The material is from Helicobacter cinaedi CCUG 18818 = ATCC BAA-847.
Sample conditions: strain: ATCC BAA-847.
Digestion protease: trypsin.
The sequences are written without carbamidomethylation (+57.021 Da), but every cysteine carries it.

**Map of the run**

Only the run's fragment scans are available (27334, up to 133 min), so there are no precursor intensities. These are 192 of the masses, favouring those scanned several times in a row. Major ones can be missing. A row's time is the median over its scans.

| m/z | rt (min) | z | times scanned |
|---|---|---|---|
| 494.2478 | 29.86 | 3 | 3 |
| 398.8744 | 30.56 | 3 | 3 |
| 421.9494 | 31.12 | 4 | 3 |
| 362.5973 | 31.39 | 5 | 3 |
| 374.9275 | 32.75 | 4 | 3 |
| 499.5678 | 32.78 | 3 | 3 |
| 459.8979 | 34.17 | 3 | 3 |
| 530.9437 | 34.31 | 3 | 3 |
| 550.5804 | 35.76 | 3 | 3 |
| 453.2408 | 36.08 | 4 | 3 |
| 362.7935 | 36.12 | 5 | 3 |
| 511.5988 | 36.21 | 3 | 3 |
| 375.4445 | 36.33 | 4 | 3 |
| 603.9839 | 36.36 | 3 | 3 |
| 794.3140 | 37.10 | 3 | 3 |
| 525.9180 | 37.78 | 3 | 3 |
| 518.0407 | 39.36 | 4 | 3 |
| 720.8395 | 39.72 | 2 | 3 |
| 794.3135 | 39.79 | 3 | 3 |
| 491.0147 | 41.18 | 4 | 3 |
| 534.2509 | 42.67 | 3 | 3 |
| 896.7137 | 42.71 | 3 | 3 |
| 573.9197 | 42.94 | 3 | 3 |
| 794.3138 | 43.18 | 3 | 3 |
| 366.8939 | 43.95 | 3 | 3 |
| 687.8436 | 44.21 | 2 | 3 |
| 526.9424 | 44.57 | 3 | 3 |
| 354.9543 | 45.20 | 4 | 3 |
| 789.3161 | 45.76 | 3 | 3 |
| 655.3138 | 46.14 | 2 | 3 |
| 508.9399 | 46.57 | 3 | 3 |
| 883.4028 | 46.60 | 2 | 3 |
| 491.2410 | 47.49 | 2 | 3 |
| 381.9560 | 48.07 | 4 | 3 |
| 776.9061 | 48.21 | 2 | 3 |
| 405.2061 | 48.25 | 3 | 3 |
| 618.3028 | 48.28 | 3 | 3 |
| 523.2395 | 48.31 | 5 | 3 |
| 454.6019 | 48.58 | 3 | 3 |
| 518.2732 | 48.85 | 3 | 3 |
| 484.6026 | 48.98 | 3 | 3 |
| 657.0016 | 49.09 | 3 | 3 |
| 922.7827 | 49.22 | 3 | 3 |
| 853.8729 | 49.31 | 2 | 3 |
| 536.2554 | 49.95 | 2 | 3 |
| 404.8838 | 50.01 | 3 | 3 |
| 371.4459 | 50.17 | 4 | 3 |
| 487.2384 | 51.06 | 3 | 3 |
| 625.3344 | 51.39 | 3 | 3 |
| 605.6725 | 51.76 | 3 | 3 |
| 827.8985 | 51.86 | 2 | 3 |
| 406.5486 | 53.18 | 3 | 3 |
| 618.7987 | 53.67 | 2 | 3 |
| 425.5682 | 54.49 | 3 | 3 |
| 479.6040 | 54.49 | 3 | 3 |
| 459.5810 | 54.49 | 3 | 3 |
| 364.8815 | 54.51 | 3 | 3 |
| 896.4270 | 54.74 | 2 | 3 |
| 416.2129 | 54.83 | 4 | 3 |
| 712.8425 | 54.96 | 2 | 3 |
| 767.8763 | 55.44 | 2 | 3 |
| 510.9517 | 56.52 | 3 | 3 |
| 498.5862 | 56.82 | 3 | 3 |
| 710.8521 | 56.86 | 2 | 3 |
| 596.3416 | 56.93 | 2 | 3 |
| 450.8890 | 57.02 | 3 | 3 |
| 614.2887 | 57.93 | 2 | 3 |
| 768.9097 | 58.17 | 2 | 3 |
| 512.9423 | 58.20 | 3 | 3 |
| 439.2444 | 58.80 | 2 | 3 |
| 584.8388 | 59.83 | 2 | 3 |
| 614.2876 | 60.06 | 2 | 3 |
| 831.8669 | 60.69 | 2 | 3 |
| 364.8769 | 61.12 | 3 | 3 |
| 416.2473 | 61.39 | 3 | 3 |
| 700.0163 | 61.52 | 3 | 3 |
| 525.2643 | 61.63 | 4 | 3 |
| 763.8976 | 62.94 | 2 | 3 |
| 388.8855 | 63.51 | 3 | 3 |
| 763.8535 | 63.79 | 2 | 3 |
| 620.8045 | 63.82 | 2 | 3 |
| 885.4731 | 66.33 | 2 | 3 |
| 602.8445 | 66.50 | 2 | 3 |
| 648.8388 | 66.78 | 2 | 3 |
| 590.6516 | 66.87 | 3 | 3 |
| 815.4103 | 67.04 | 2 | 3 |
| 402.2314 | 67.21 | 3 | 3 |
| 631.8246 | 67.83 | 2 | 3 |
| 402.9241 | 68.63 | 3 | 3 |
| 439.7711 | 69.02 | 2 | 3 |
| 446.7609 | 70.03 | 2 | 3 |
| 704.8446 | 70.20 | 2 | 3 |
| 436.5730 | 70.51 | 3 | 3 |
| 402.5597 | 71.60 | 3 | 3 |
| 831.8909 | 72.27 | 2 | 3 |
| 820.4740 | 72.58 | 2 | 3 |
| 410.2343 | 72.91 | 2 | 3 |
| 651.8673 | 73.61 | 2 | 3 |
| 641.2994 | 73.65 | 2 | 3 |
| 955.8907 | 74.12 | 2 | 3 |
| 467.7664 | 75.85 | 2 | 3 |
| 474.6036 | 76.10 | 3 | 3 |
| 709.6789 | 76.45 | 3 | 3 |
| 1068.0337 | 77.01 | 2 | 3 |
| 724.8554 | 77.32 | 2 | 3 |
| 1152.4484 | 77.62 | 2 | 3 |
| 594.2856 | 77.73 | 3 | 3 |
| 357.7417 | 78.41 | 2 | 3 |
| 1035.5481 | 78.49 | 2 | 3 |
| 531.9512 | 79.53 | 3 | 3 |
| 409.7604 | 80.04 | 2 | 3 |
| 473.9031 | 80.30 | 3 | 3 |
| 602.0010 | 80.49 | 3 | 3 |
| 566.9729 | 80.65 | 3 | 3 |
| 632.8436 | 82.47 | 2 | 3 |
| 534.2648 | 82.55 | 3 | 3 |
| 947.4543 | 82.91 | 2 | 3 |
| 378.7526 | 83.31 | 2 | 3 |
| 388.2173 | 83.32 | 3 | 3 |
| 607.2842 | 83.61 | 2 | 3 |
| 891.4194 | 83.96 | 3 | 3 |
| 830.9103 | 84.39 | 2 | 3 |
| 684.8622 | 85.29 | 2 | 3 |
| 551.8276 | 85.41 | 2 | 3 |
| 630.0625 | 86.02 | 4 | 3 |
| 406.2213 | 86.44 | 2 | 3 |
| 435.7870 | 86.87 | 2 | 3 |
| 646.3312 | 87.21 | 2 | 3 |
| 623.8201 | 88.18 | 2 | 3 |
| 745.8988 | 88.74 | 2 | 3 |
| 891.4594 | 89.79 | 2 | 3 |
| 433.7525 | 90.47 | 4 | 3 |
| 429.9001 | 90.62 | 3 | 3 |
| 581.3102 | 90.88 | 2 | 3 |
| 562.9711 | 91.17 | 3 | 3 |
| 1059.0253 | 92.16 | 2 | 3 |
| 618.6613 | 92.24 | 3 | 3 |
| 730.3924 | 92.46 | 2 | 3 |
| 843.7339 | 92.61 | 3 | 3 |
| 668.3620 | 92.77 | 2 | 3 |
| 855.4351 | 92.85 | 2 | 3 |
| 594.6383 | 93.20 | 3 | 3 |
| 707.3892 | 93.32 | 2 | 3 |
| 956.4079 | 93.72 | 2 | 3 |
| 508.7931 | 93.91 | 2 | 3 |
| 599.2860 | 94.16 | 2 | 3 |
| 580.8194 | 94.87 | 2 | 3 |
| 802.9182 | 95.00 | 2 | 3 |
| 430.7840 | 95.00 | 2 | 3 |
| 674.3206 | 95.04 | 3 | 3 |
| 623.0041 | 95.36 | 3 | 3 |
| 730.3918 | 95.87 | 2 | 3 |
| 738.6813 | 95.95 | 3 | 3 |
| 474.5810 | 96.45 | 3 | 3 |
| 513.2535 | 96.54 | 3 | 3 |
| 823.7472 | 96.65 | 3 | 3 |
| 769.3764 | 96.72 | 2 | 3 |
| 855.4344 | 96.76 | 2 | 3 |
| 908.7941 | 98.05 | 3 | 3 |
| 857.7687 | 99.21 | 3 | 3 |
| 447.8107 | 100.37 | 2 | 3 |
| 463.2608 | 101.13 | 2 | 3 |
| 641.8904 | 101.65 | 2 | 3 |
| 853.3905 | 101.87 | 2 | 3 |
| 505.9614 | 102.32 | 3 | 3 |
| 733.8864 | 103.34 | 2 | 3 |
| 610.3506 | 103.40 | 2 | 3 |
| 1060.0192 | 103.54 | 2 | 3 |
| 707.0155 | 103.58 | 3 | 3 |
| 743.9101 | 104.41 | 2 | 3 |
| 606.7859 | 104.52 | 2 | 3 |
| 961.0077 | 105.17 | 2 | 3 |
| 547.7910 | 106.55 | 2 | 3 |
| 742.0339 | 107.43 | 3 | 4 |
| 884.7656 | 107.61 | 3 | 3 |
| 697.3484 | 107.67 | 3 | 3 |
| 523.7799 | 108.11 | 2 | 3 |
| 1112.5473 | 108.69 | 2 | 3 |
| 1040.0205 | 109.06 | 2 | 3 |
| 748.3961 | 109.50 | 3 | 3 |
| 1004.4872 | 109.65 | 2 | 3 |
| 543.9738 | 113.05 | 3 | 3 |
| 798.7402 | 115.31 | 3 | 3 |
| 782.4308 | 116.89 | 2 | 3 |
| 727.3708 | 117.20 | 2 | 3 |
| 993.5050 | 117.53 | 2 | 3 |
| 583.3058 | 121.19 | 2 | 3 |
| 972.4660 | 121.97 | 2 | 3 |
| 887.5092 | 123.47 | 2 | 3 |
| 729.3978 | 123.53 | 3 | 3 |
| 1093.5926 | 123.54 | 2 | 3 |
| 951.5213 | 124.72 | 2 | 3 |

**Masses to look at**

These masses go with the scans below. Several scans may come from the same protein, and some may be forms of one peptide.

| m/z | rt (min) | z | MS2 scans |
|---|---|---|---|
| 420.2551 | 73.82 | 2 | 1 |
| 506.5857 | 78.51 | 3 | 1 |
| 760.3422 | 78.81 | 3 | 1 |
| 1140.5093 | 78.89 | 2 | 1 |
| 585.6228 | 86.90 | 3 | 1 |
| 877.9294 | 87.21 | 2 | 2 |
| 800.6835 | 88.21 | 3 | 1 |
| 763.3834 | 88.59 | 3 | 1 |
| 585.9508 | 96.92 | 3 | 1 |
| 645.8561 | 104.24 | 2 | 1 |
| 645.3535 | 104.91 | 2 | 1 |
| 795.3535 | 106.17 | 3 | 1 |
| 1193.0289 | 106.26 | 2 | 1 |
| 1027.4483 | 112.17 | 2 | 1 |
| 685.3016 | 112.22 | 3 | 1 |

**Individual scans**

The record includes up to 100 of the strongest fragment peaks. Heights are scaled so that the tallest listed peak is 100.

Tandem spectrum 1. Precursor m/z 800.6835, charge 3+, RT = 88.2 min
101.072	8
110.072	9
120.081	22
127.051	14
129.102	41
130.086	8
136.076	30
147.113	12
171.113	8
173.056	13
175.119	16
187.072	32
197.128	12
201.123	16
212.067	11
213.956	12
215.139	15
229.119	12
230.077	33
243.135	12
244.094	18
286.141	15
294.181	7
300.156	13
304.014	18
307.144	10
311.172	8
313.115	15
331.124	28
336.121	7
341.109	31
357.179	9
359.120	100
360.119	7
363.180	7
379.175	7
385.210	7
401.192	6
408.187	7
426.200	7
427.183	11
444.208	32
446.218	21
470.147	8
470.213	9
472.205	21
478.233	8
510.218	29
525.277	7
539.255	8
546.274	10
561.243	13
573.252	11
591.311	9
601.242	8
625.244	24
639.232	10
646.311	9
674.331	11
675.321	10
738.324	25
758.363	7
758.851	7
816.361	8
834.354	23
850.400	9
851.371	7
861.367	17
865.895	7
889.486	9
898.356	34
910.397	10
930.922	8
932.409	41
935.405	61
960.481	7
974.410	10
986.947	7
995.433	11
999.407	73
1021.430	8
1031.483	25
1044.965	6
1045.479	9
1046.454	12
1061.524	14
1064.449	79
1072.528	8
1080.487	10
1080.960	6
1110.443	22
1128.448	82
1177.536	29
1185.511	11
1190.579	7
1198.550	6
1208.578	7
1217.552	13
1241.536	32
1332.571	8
ID: SDKFISGDYGDIQEM[Oxidation]VEYCK [0.90]
From: Integral membrane protein (HCCG_01148, A0ABN0BAK0)
Fragment matches: 101.072 imm Q, 120.081 imm F, 129.102 y(1)-H2O, 130.086 y(1)-NH3, 136.076 imm Y, 147.113 y(1), 307.144 y(2), 470.213 y(3), 478.233 b(4), 591.311 b(5), 850.400 b(8), 910.397 y(7)-CH4SO, 974.410 y(7), 995.433 b(9)-H2O, 1185.511 b(11)

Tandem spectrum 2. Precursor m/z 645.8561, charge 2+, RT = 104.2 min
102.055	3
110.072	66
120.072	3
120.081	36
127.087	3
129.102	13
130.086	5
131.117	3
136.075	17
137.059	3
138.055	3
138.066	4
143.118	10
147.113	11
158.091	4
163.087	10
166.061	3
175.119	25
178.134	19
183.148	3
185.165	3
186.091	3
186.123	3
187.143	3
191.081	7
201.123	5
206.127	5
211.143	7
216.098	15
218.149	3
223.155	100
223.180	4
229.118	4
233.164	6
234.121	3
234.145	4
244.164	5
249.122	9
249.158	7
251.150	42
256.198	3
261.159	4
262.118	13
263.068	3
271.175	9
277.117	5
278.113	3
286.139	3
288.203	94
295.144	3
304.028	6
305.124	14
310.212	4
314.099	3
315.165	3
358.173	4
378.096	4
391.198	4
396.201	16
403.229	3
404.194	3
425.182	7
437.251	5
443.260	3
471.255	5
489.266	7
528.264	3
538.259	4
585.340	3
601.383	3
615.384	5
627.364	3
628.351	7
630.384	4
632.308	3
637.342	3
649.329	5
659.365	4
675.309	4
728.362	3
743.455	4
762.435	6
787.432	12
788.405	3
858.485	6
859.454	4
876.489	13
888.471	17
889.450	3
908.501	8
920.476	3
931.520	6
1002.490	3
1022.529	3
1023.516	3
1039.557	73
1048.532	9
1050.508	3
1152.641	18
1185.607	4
ID: HIYNFLVDLR picked at isotope +1 [0.99]
From: Integral membrane protein (HCCG_01148, A0ABN0BAK0)
Fragment matches: 110.072 imm H, 120.081 imm F, 136.075 imm Y, 158.091 y(1)-NH3, 175.119 y(1), 201.123 internal-DL-CO, 223.155 a(2), 229.118 internal-DL, 233.164 internal-FL-CO, 234.121 internal-NF-CO, 251.150 b(2), 261.159 internal-FL, 262.118 internal-NF, 271.175 y(2)-NH3, 278.113 internal-YN, 288.203 y(2), 391.198 internal-IYN, 396.201 b(3)-H2O, 403.229 y(3), 425.182 internal-YNF, 528.264 b(4), 615.384 y(5), 788.405 b(6), 858.485 y(7)-H2O, 859.454 y(7)-NH3, 876.489 y(7), 1002.490 b(8), 1022.529 y(8)-NH3, 1039.557 y(8), 1152.641 y(9)

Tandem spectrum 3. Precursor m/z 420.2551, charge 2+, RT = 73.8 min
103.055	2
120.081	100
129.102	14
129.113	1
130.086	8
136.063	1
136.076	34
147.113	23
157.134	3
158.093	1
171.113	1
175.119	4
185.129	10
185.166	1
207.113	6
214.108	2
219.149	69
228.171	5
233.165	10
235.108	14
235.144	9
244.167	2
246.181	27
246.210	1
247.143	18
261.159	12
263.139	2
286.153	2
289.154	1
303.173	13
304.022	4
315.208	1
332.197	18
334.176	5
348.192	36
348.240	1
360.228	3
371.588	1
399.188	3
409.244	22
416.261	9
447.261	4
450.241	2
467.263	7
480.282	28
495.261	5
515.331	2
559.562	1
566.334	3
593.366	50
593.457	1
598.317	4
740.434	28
ID: VFLAYVK [0.99]
From: Integral membrane protein (HCCG_01148, A0ABN0BAK0)
Fragment matches: 120.081 imm F, 129.102 y(1)-H2O, 130.086 y(1)-NH3, 136.076 imm Y, 147.113 y(1), 157.134 internal-LA-CO, 185.129 internal-LA, 207.113 internal-AY-CO, 219.149 a(2), 228.171 y(2)-H2O, 233.165 internal-FL-CO, 235.108 internal-AY, 235.144 internal-YV-CO, 246.181 y(2), 247.143 b(2), 261.159 internal-FL, 263.139 internal-YV, 332.197 internal-FLA, 334.176 internal-AYV, 348.192 internal-LAY, 360.228 b(3), 409.244 y(3), 447.261 internal-LAYV, 480.282 y(4), 495.261 internal-FLAY, 593.366 y(5), 740.434 y(6)

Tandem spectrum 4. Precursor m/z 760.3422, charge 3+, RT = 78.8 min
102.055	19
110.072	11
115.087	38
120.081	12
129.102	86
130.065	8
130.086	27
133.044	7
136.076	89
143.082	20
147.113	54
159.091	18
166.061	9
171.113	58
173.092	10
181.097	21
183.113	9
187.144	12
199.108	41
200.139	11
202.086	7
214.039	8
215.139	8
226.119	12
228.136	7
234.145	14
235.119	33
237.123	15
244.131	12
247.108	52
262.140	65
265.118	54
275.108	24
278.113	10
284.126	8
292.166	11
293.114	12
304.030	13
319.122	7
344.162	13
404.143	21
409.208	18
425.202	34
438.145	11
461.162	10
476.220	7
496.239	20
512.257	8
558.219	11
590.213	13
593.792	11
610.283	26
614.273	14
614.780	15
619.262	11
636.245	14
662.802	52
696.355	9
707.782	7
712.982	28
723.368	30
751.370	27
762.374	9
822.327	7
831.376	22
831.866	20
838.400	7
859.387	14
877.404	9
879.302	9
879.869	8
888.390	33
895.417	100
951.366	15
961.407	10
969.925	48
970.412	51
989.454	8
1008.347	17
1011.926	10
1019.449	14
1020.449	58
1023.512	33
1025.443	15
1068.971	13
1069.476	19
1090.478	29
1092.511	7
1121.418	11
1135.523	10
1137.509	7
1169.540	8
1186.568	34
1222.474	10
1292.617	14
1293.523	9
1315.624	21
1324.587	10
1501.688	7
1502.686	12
ID: AAPTYNCWEYKGDINAYDK [0.99]
From: Integral membrane protein (HCCG_01148, A0ABN0BAK0)
Fragment matches: 102.055 imm E, 115.087 a(2), 129.102 y(1)-H2O, 130.086 y(1)-NH3, 133.044 imm C(cam), 136.076 imm Y, 143.082 b(2), 147.113 y(1), 159.091 imm W, 171.113 internal-PT-CO, 181.097 internal-PT-H2O, 199.108 internal-PT, 200.139 internal-IN-CO, 228.136 internal-IN, 237.123 internal-TY-CO, 244.131 y(2)-H2O, 247.108 internal-TY-H2O, 262.140 y(2), 265.118 internal-TY, 278.113 internal-YN, 292.166 internal-YK, 293.114 internal-EY, 425.202 y(3), 438.145 internal-YNC, 461.162 internal-NCW, 496.239 y(4), 512.257 y(9)++, 593.792 y(10)++, 610.283 y(5), 636.245 internal-PTYNC, 712.982 y(17)+++, 723.368 y(6), 822.327 internal-PTYNCW, 831.376 y(13)++, 838.400 y(7), 877.404 y(8)-H2O, 879.869 y(14)-NH3++, 888.390 y(14)++, 895.417 y(8), 961.407 y(15)-NH3++, 969.925 y(15)++, 1011.926 y(16)-NH3++, 1020.449 y(16)++, 1023.512 y(9), 1068.971 y(17)++, 1069.476 y(17)++ 13C, 1169.540 y(10)-NH3, 1186.568 y(10), 1315.624 y(11), 1501.688 y(12), 1502.686 y(12) 13C

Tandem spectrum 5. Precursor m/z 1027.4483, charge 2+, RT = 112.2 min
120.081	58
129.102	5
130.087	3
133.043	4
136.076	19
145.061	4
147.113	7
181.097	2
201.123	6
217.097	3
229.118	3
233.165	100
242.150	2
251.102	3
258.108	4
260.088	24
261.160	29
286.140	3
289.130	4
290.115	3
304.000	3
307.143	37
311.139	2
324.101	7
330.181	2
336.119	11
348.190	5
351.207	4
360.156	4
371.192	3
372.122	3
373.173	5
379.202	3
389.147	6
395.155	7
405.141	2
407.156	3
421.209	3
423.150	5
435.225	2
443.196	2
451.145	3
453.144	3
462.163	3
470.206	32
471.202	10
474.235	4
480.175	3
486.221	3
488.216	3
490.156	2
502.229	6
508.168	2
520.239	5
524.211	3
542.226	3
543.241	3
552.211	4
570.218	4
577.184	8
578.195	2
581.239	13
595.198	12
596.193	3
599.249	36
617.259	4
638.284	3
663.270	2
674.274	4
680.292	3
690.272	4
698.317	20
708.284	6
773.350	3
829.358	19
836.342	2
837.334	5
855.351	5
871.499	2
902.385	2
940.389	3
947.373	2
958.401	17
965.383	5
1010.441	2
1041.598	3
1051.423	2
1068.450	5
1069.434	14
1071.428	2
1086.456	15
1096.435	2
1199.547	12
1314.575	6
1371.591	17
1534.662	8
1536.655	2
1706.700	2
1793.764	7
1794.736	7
Against scan 1, the neutral mass is about 346.15 Da lighter. Recurring here: scan 1's y(1), y(2) and y(3).
ID: FISGDYGDIQEMVEYCK [0.99]
From: Integral membrane protein (HCCG_01148, A0ABN0BAK0)
Fragment matches: 120.081 imm F, 129.102 y(1)-H2O, 130.087 y(1)-NH3, 133.043 imm C(cam), 136.076 imm Y, 145.061 internal-SG, 147.113 y(1), 201.123 internal-IS, 229.118 internal-DI, 233.165 a(2), 242.150 internal-IQ, 258.108 internal-QE, 260.088 internal-SGD, 261.160 b(2), 286.140 internal-GDI, 289.130 y(2)-H2O, 290.115 y(2)-NH3, 307.143 y(2), 324.101 internal-YC, 330.181 b(3)-H2O, 336.119 internal-GDY, 348.190 b(3), 360.156 internal-EMV, 371.192 internal-IQE, 373.173 internal-ISGD, 389.147 internal-QEM, 423.150 internal-SGDY, 451.145 internal-DYGD, 453.144 internal-EYC, 470.206 y(3), 486.221 internal-DIQE, 488.216 internal-QEMV, 502.229 b(5)-H2O, 520.239 b(5), 552.211 internal-VEYC, 581.239 y(4)-H2O, 599.249 y(4), 698.317 y(5), 829.358 y(6), 837.334 b(8)-H2O, 855.351 b(8), 940.389 y(7)-H2O, 958.401 y(7), 1068.450 y(8)-H2O, 1069.434 y(8)-NH3, 1086.456 y(8), 1199.547 y(9), 1314.575 y(10), 1371.591 y(11), 1534.662 y(12), 1706.700 y(14)

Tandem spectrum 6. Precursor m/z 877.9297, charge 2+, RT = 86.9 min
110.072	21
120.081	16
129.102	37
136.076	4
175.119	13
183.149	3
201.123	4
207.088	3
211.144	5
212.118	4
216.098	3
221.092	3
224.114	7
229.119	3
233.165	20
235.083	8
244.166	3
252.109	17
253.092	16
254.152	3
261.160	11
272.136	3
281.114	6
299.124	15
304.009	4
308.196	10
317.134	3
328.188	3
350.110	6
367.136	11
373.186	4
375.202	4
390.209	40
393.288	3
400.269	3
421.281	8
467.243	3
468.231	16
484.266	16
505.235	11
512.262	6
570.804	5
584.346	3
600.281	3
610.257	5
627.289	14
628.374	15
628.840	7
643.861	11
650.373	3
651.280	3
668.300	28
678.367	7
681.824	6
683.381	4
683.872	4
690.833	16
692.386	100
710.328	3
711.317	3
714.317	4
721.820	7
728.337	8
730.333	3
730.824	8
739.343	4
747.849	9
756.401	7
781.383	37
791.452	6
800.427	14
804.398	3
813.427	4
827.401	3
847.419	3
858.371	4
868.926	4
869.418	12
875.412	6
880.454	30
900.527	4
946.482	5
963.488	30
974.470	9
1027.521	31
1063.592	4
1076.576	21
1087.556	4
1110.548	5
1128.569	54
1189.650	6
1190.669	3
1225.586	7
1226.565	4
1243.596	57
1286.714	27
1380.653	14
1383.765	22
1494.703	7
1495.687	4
ID: FLNHDTFVIYDTNR [0.99]
From: Integral membrane protein (HCCG_01148, A0ABN0BAK0)
Fragment matches: 110.072 imm H, 120.081 imm F, 136.076 imm Y, 175.119 y(1), 216.098 internal-TN, 224.114 internal-NH-CO, 233.165 a(2), 252.109 internal-NH, 253.092 internal-HD, 261.160 b(2), 272.136 y(2)-NH3, 367.136 internal-NHD, 373.186 y(3)-NH3, 375.202 b(3), 390.209 y(3), 484.266 a(4), 505.235 y(4), 512.262 b(4), 610.257 b(5)-NH3, 627.289 b(5), 651.280 y(5)-NH3, 668.300 y(5), 681.824 y(11)-H2O++, 690.833 y(11)++, 710.328 b(6)-H2O, 711.317 b(6)-NH3, 728.337 b(6), 739.343 y(12)-NH3++, 747.849 y(12)++, 781.383 y(6), 804.398 y(13)++, 858.371 b(7)-NH3, 868.926 parent-H2O++, 869.418 parent-NH3++, 875.412 b(7), 880.454 y(7), 946.482 a(8), 974.470 b(8), 1027.521 y(8), 1087.556 b(9), 1128.569 y(9), 1225.586 y(10)-H2O, 1226.565 y(10)-NH3, 1243.596 y(10), 1380.653 y(11), 1494.703 y(12)

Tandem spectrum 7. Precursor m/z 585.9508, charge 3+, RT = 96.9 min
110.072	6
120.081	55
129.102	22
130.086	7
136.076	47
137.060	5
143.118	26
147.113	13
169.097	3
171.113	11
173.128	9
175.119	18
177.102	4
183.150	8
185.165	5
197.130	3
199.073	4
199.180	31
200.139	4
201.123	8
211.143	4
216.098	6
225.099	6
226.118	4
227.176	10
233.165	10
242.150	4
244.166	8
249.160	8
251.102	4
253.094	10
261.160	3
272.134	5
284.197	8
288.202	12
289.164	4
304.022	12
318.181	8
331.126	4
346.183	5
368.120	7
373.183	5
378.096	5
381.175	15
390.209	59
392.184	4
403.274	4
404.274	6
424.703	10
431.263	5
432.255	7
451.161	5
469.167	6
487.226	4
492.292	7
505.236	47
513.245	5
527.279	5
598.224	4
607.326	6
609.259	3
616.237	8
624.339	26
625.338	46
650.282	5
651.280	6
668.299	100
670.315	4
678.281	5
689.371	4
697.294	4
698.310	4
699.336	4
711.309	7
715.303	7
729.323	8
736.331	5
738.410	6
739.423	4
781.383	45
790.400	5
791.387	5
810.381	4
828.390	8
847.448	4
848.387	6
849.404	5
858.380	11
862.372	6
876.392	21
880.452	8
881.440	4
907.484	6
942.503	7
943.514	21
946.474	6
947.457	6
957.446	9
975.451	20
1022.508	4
Relative to scan 6, this peptide measures about 0.99 Da heavier. The peaks in common include that scan's b(2), y(1), y(3), y(4), y(5), y(6) and y(7). Shifted by that mass: that scan's b(4) to 513.245, b(6) to 729.323, b(7) to 876.392, b(8) to 975.451.
ID: FLN[Deamidated]HDTFVIYDTNR [0.95]
From: Integral membrane protein (HCCG_01148, A0ABN0BAK0)
Fragment matches: 110.072 imm H, 120.081 imm F, 136.076 imm Y, 175.119 y(1), 216.098 internal-TN, 225.099 internal-N[Deamidated]H-CO, 233.165 a(2), 253.094 internal-N[Deamidated]H, 261.160 b(2), 272.134 y(2)-NH3, 289.164 y(2), 331.126 internal-DTN, 368.120 internal-N[Deamidated]HD, 373.183 y(3)-NH3, 390.209 y(3), 392.184 internal-IYD, 469.167 internal-N[Deamidated]HDT, 487.226 y(4)-H2O, 505.236 y(4), 513.245 b(4), 650.282 y(5)-H2O, 668.299 y(5), 711.309 b(6)-H2O, 729.323 b(6), 781.383 y(6), 858.380 b(7)-H2O, 876.392 b(7), 880.452 y(7), 947.457 a(8), 957.446 b(8)-H2O, 975.451 b(8)

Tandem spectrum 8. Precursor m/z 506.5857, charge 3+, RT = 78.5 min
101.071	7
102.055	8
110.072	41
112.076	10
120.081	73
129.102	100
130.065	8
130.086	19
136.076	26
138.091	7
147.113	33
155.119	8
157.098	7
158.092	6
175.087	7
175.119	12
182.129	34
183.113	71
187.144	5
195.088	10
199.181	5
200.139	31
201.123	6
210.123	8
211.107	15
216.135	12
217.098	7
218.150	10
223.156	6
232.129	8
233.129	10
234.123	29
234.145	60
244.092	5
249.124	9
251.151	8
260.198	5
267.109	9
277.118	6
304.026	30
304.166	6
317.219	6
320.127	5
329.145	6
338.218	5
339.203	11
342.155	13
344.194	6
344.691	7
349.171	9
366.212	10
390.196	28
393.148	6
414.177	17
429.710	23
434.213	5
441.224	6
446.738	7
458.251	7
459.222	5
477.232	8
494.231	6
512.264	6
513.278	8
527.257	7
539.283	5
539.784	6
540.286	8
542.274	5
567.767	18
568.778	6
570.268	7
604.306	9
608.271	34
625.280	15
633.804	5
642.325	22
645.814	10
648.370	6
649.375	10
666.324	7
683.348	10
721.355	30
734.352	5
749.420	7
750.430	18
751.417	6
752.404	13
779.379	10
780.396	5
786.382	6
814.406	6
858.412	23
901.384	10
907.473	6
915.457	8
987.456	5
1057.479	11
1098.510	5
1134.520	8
ID: QVGVFEHLMQDSK [0.99]
From: Integral membrane protein (HCCG_01148, A0ABN0BAK0)
Fragment matches: 101.071 a(1), 102.055 imm E, 110.072 imm H, 120.081 imm F, 129.102 y(1)-H2O, 130.086 y(1)-NH3, 147.113 y(1), 157.098 internal-VG, 175.087 y(3)++, 200.139 a(2), 210.123 b(2)-H2O, 211.107 b(2)-NH3, 216.135 y(2)-H2O, 223.156 internal-HL-CO, 234.145 y(2), 244.092 internal-QD, 249.124 internal-FE-CO, 251.151 internal-HL, 267.109 internal-EH, 277.118 internal-FE, 304.166 internal-GVF, 349.171 y(3), 366.212 b(4)-H2O, 390.196 b(7)-H2O++, 414.177 internal-FEH, 429.710 y(7)++, 446.738 b(8)-H2O++, 459.222 y(4)-H2O, 477.232 y(4), 494.231 y(8)++, 512.264 b(9)-H2O++, 513.278 b(5)-H2O, 527.257 internal-FEHL, 567.767 y(9)++, 608.271 y(5), 633.804 b(11)-H2O++, 642.325 b(6)-H2O, 645.814 y(11)++, 721.355 y(6), 779.379 b(7)-H2O, 858.412 y(7), 987.456 y(8), 1134.520 y(9)

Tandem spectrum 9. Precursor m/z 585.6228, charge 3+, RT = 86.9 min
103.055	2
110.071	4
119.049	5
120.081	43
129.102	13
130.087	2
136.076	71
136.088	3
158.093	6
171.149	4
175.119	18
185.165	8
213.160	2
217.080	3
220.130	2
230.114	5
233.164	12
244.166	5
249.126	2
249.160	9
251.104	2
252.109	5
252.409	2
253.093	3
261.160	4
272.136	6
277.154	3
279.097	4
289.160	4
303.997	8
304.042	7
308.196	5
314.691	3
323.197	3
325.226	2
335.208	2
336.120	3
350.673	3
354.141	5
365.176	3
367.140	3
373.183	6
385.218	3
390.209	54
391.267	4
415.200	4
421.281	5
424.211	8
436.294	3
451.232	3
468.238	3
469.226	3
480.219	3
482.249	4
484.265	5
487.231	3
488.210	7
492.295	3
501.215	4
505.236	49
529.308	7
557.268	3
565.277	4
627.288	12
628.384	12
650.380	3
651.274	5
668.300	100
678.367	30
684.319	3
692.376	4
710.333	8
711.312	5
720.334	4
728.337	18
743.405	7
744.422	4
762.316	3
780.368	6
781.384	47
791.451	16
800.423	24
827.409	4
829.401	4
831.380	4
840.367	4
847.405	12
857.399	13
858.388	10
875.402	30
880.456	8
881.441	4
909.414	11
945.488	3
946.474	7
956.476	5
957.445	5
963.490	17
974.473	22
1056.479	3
Same neutral mass as scan 6, in a different charge state and at about the same time. Shared peaks include scan 6's b(7), b(8), y(1), y(3), y(4), y(5), y(6) and y(7).
ID: FLNHDTFVIYDTNR [0.99]
From: Integral membrane protein (HCCG_01148, A0ABN0BAK0)
Fragment matches: 110.071 imm H, 120.081 imm F, 136.076 imm Y, 158.093 y(1)-NH3, 175.119 y(1), 185.165 internal-VI-CO, 213.160 internal-VI, 217.080 internal-DT, 233.164 a(2), 249.160 internal-IY-CO, 251.104 internal-YD-CO, 252.109 internal-NH, 253.093 internal-HD, 261.160 b(2), 272.136 y(2)-NH3, 277.154 internal-IY, 279.097 internal-YD, 289.160 y(2), 354.141 internal-HDT, 373.183 y(3)-NH3, 390.209 y(3), 480.219 internal-LNHD, 487.231 y(4)-H2O, 488.210 y(4)-NH3, 505.236 y(4), 627.288 b(5), 651.274 y(5)-NH3, 668.300 y(5), 711.312 b(6)-NH3, 728.337 b(6), 781.384 y(6), 847.405 a(7), 857.399 b(7)-H2O, 875.402 b(7), 880.456 y(7), 946.474 a(8), 957.445 b(8)-NH3, 974.473 b(8)

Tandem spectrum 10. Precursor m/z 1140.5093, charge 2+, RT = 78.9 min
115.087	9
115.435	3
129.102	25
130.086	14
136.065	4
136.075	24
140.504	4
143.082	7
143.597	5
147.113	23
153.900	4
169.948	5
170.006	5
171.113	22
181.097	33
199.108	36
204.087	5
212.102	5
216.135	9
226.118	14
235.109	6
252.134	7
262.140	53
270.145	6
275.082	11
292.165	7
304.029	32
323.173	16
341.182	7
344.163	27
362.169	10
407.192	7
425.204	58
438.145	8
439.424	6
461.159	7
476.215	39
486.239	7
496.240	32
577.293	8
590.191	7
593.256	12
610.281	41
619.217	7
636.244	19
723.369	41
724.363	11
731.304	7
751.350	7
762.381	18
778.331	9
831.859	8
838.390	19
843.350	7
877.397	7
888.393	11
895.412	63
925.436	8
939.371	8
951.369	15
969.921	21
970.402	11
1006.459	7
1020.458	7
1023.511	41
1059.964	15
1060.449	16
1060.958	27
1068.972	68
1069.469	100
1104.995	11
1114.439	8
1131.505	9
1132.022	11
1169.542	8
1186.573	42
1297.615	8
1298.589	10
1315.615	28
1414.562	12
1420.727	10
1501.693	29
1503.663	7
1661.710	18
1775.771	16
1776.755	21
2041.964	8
ID: AAPTYNCWEYKGDINAYDK picked at isotope +1 [0.99]
From: Integral membrane protein (HCCG_01148, A0ABN0BAK0)
Fragment matches: 115.087 a(2), 129.102 y(1)-H2O, 130.086 y(1)-NH3, 136.075 imm Y, 143.082 b(2), 147.113 y(1), 171.113 internal-PT-CO, 181.097 internal-PT-H2O, 199.108 internal-PT, 235.109 internal-AY, 252.134 internal-APT-H2O, 262.140 y(2), 270.145 internal-APT, 275.082 internal-NC, 292.165 internal-YK, 323.173 b(4)-H2O, 341.182 b(4), 344.163 internal-PTY-H2O, 362.169 internal-PTY, 407.192 y(3)-H2O, 425.204 y(3), 438.145 internal-YNC, 461.159 internal-NCW, 476.215 internal-PTYN, 486.239 b(5)-H2O, 496.240 y(4), 593.256 y(5)-NH3, 610.281 y(5), 636.244 internal-PTYNC, 723.369 y(6), 751.350 y(12)++, 838.390 y(7), 877.397 y(8)-H2O, 888.393 y(14)++, 895.412 y(8), 969.921 y(15)++, 1023.511 y(9), 1059.964 y(17)-H2O++, 1060.449 y(17)-NH3++, 1060.958 y(17)-NH3++ 13C, 1068.972 y(17)++, 1069.469 y(17)++ 13C, 1131.505 parent-NH3++, 1169.542 y(10)-NH3, 1186.573 y(10), 1297.615 y(11)-H2O, 1298.589 y(11)-NH3, 1315.615 y(11), 1501.693 y(12), 1661.710 y(13), 1775.771 y(14)

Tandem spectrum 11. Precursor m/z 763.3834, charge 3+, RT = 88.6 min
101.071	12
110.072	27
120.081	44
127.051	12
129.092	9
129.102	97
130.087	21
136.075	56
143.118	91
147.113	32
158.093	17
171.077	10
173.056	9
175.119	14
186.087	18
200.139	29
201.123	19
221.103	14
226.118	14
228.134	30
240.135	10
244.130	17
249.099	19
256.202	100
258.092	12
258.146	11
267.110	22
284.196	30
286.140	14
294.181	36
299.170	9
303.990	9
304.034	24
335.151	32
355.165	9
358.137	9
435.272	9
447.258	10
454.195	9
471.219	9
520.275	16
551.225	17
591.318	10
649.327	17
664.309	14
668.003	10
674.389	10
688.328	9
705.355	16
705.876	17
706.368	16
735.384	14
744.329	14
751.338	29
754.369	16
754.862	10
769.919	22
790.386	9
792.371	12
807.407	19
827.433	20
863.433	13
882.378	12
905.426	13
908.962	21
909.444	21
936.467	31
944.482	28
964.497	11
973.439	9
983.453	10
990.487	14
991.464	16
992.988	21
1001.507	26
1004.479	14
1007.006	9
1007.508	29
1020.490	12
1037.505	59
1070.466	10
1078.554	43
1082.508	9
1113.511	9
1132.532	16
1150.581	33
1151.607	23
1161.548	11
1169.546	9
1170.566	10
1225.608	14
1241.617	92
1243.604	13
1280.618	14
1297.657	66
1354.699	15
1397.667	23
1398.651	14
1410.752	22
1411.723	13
ID: GDINAYDKIFITENRNEFK picked at isotope +1 [0.99]
From: Integral membrane protein (HCCG_01148, A0ABN0BAK0)
Fragment matches: 120.081 imm F, 129.102 y(1)-H2O, 130.087 y(1)-NH3, 136.075 imm Y, 147.113 y(1), 173.056 b(2), 258.146 a(3), 286.140 b(3), 294.181 y(2), 299.170 internal-INA, 454.195 b(5)-NH3, 471.219 b(5), 520.275 internal-YDKI, 649.327 y(10)++, 668.003 y(16)+++, 705.876 y(11)++, 769.919 y(12)++, 790.386 y(6)-NH3, 807.407 y(6), 827.433 y(13)++, 908.962 y(14)++, 936.467 y(7), 944.482 y(15)++, 990.487 b(9), 992.988 y(16)-NH3++, 1001.507 y(16)++, 1020.490 y(8)-NH3, 1037.505 y(8), 1150.581 y(9), 1280.618 y(10)-NH3, 1297.657 y(10), 1410.752 y(11)

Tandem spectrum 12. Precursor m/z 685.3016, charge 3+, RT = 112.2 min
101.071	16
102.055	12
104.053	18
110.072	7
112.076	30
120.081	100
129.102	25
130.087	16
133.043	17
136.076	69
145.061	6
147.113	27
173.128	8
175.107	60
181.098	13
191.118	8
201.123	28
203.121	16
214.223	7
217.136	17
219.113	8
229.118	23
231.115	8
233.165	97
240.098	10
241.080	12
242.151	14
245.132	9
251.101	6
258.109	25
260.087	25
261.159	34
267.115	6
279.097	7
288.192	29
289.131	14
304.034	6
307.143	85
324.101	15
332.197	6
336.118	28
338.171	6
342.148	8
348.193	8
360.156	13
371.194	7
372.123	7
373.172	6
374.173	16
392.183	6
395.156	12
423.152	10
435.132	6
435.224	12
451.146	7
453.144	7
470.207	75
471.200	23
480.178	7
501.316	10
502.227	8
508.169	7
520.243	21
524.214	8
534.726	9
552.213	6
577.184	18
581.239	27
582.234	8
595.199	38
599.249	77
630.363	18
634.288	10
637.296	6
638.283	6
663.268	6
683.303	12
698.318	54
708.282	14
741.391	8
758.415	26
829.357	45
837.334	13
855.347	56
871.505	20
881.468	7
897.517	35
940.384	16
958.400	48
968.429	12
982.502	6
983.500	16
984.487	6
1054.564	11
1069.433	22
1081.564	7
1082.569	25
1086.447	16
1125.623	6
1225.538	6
Same neutral mass as scan 5, in a different charge state and at about the same time. Recurring here: scan 5's b(8), y(1), y(2), y(3), y(4), y(5), y(6) and y(7).
ID: FISGDYGDIQEMVEYCK [0.99]
From: Integral membrane protein (HCCG_01148, A0ABN0BAK0)
Fragment matches: 101.071 imm Q, 102.055 imm E, 104.053 imm M, 120.081 imm F, 129.102 y(1)-H2O, 130.087 y(1)-NH3, 133.043 imm C(cam), 136.076 imm Y, 145.061 internal-SG, 147.113 y(1), 173.128 internal-IS-CO, 201.123 internal-IS, 203.121 internal-MV-CO, 229.118 internal-DI, 231.115 internal-MV, 233.165 a(2), 240.098 internal-QE-H2O, 242.151 internal-IQ, 251.101 internal-DY-CO, 258.109 internal-QE, 260.087 internal-SGD, 261.159 b(2), 279.097 internal-DY, 289.131 y(2)-H2O, 307.143 y(2), 324.101 internal-YC, 336.118 internal-GDY, 342.148 internal-EMV-H2O, 348.193 b(3), 360.156 internal-EMV, 371.194 internal-IQE, 373.172 internal-ISGD, 374.173 internal-VEY-H2O, 392.183 internal-VEY, 423.152 internal-SGDY, 435.132 internal-EYC-H2O, 451.146 internal-DYGD, 453.144 internal-EYC, 470.207 y(3), 502.227 b(5)-H2O, 520.243 b(5), 534.726 y(8)-H2O++, 552.213 internal-VEYC, 581.239 y(4)-H2O, 599.249 y(4), 683.303 b(6), 698.318 y(5), 829.357 y(6), 837.334 b(8)-H2O, 855.347 b(8), 940.384 y(7)-H2O, 958.400 y(7), 968.429 b(9), 1069.433 y(8)-NH3, 1225.538 b(11)

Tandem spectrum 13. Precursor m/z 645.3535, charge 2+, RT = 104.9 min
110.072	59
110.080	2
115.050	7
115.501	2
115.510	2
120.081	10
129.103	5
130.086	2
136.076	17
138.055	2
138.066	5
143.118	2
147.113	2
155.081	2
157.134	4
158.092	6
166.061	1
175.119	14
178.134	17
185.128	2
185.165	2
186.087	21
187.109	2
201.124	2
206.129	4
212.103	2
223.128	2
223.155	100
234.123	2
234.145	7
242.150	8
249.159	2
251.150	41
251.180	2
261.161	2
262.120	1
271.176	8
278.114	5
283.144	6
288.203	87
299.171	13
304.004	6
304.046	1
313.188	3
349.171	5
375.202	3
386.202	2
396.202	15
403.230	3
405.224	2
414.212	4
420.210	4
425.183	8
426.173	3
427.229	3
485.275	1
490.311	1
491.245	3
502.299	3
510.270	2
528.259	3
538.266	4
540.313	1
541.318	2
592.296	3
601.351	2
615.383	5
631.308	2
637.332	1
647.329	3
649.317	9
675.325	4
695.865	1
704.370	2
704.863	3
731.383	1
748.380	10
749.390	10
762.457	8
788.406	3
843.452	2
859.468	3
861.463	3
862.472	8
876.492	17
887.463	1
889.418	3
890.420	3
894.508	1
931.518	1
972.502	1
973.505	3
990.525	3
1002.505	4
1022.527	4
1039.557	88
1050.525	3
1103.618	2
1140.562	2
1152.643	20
ID: HIYNFLVDLR [0.99]
From: Integral membrane protein (HCCG_01148, A0ABN0BAK0)
Fragment matches: 110.072 imm H, 120.081 imm F, 136.076 imm Y, 158.092 y(1)-NH3, 175.119 y(1), 223.155 a(2), 234.123 internal-NF-CO, 251.150 b(2), 261.161 internal-FL, 262.120 internal-NF, 271.176 y(2)-NH3, 278.114 internal-YN, 288.203 y(2), 375.202 internal-NFL, 386.202 y(3)-NH3, 396.202 b(3)-H2O, 403.230 y(3), 414.212 b(3), 425.183 internal-YNF, 485.275 y(4)-NH3, 502.299 y(4), 528.259 b(4), 538.266 internal-IYNF, 615.383 y(5), 647.329 a(5), 675.325 b(5), 762.457 y(6), 788.406 b(6), 859.468 y(7)-NH3, 876.492 y(7), 1002.505 b(8), 1022.527 y(8)-NH3, 1039.557 y(8), 1152.643 y(9)

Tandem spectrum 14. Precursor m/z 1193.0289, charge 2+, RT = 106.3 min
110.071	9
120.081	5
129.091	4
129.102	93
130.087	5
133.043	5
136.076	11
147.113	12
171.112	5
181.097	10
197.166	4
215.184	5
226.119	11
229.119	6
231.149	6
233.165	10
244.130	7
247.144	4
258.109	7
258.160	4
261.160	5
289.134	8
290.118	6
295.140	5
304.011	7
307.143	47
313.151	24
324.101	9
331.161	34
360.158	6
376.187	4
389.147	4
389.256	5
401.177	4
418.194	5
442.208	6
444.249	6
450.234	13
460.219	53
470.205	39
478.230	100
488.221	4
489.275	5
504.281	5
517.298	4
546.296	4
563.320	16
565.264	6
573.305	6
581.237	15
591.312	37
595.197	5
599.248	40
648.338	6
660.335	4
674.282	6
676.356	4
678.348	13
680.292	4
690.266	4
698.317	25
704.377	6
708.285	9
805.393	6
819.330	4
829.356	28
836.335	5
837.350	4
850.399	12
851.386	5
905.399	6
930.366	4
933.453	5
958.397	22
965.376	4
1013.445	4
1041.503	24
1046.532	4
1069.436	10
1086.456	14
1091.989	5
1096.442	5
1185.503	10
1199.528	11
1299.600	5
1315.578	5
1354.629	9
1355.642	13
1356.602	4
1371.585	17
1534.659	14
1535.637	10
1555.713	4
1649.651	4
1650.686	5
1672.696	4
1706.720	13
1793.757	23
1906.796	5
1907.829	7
ID: SDKFISGDYGDIQEMVEYCK picked at isotope +1 [0.99]
From: Integral membrane protein (HCCG_01148, A0ABN0BAK0)
Fragment matches: 120.081 imm F, 129.102 y(1)-H2O, 130.087 y(1)-NH3, 133.043 imm C(cam), 136.076 imm Y, 147.113 y(1), 229.119 internal-DI, 233.165 internal-FI-CO, 244.130 internal-DK, 258.109 internal-QE, 261.160 internal-FI, 289.134 y(2)-H2O, 290.118 y(2)-NH3, 307.143 y(2), 313.151 b(3)-H2O, 324.101 internal-YC, 331.161 b(3), 360.158 internal-EMV, 389.147 internal-QEM, 389.256 internal-KFI, 450.234 a(4), 460.219 b(4)-H2O, 470.205 y(3), 478.230 b(4), 504.281 internal-DKFI, 563.320 a(5), 573.305 b(5)-H2O, 581.237 y(4)-H2O, 591.312 b(5), 599.248 y(4), 660.335 b(6)-H2O, 678.348 b(6), 698.317 y(5), 829.356 y(6), 850.399 b(8), 958.397 y(7), 1013.445 b(9), 1069.436 y(8)-NH3, 1086.456 y(8), 1185.503 b(11), 1199.528 y(9), 1371.585 y(11), 1534.659 y(12), 1555.713 b(14), 1649.651 y(13), 1706.720 y(14), 1793.757 y(15), 1906.796 y(16)

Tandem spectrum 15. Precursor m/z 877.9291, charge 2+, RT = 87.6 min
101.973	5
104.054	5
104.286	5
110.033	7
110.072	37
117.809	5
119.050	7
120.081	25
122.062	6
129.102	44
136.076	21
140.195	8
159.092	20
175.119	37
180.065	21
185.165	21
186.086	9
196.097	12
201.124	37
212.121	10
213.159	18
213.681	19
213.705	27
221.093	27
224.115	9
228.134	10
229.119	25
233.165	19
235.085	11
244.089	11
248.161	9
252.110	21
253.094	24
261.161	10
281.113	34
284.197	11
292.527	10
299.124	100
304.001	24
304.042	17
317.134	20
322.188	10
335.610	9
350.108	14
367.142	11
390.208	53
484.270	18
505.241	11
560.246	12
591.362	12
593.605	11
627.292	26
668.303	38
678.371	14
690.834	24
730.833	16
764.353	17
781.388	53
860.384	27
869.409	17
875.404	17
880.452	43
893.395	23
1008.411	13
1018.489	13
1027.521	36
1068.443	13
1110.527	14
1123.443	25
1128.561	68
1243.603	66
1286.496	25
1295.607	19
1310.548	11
Same precursor as scan 6. The peaks in common include that scan's y(4), y(5), y(6), y(7), y(8), y(9), y(10) and y(11)++.
ID: FLNHDTFVIYDTNR [0.99]
From: Integral membrane protein (HCCG_01148, A0ABN0BAK0)
Fragment matches: 110.072 imm H, 120.081 imm F, 136.076 imm Y, 175.119 y(1), 233.165 a(2), 261.161 b(2), 390.208 y(3), 505.241 y(4), 627.292 b(5), 668.303 y(5), 690.834 y(11)++, 764.353 y(6)-NH3, 781.388 y(6), 869.409 parent-NH3++, 875.404 b(7), 880.452 y(7), 1027.521 y(8), 1128.561 y(9), 1243.603 y(10)

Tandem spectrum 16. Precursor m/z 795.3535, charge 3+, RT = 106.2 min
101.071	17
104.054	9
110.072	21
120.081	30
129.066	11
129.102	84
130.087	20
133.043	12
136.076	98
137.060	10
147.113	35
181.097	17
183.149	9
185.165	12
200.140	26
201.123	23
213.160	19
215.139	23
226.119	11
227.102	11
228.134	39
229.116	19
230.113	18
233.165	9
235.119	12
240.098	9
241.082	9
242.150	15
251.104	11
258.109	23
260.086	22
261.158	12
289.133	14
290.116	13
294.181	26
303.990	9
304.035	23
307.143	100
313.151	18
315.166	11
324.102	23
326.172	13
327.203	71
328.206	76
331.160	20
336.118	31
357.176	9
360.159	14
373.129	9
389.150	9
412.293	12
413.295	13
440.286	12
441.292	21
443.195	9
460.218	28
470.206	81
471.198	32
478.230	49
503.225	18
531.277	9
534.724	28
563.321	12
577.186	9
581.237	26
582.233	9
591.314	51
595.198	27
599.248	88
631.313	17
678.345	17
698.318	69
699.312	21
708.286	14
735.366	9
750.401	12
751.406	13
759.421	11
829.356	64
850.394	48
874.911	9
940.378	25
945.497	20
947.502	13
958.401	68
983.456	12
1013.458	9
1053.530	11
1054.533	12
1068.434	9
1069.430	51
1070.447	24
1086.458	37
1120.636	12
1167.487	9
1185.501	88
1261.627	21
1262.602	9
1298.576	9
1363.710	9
Compared with scan 1, the neutral mass is about 15.99 Da lighter. Recurring here: that scan's b(4), b(5), b(8), b(11), y(1), y(2) and y(3). Moved by the same mass: that scan's y(7) to 958.401.
ID: SDKFISGDYGDIQEMVEYCK [0.99]
From: Integral membrane protein (HCCG_01148, A0ABN0BAK0)
Fragment matches: 101.071 imm Q, 104.054 imm M, 120.081 imm F, 129.102 y(1)-H2O, 130.087 y(1)-NH3, 133.043 imm C(cam), 136.076 imm Y, 147.113 y(1), 201.123 internal-IS, 229.116 internal-DI, 230.113 internal-QE-CO, 233.165 internal-FI-CO, 240.098 internal-QE-H2O, 242.150 internal-IQ, 258.109 internal-QE, 260.086 internal-SGD, 261.158 internal-FI, 289.133 y(2)-H2O, 290.116 y(2)-NH3, 307.143 y(2), 313.151 b(3)-H2O, 324.102 internal-YC, 331.160 b(3), 336.118 internal-GDY, 357.176 internal-DIQ, 360.159 internal-EMV, 389.150 internal-QEM, 460.218 b(4)-H2O, 470.206 y(3), 478.230 b(4), 534.724 y(8)-H2O++, 563.321 a(5), 581.237 y(4)-H2O, 591.314 b(5), 599.248 y(4), 678.345 b(6), 698.318 y(5), 735.366 b(7), 829.356 y(6), 850.394 b(8), 958.401 y(7), 1013.458 b(9), 1069.430 y(8)-NH3, 1086.458 y(8), 1167.487 b(11)-H2O, 1185.501 b(11), 1298.576 b(12)

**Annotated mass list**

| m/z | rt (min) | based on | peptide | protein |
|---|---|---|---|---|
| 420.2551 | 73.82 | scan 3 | VFLAYVK | Integral membrane protein (A0ABN0BAK0) |
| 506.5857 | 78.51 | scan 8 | QVGVFEHLMQDSK | Integral membrane protein (A0ABN0BAK0) |
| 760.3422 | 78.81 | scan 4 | AAPTYNCWEYKGDINAYDK | Integral membrane protein (A0ABN0BAK0) |
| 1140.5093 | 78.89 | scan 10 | AAPTYNCWEYKGDINAYDK picked at isotope +1 | Integral membrane protein (A0ABN0BAK0) |
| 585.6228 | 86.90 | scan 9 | FLNHDTFVIYDTNR | Integral membrane protein (A0ABN0BAK0) |
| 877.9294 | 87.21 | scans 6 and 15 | FLNHDTFVIYDTNR | Integral membrane protein (A0ABN0BAK0) |
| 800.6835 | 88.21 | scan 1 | SDKFISGDYGDIQEM[Oxidation]VEYCK | Integral membrane protein (A0ABN0BAK0) |
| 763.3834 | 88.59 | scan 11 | GDINAYDKIFITENRNEFK picked at isotope +1 | Integral membrane protein (A0ABN0BAK0) |
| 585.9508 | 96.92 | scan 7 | FLN[Deamidated]HDTFVIYDTNR | Integral membrane protein (A0ABN0BAK0) |
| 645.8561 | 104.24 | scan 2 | HIYNFLVDLR picked at isotope +1 | Integral membrane protein (A0ABN0BAK0) |
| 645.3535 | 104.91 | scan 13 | HIYNFLVDLR | Integral membrane protein (A0ABN0BAK0) |
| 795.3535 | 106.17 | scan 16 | SDKFISGDYGDIQEMVEYCK | Integral membrane protein (A0ABN0BAK0) |
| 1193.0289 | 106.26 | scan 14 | SDKFISGDYGDIQEMVEYCK picked at isotope +1 | Integral membrane protein (A0ABN0BAK0) |
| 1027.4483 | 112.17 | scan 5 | FISGDYGDIQEMVEYCK | Integral membrane protein (A0ABN0BAK0) |
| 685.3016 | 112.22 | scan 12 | FISGDYGDIQEMVEYCK | Integral membrane protein (A0ABN0BAK0) |

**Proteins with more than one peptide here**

- Scans 1, 2, 3, 4, 5, 6, 7, 8, 9, 10, 11, 12, 13, 14, 15 and 16: 8 peptides of Integral membrane protein (HCCG_01148, A0ABN0BAK0). These scans cover residues 361-394 and 415-474 of its 503 residues.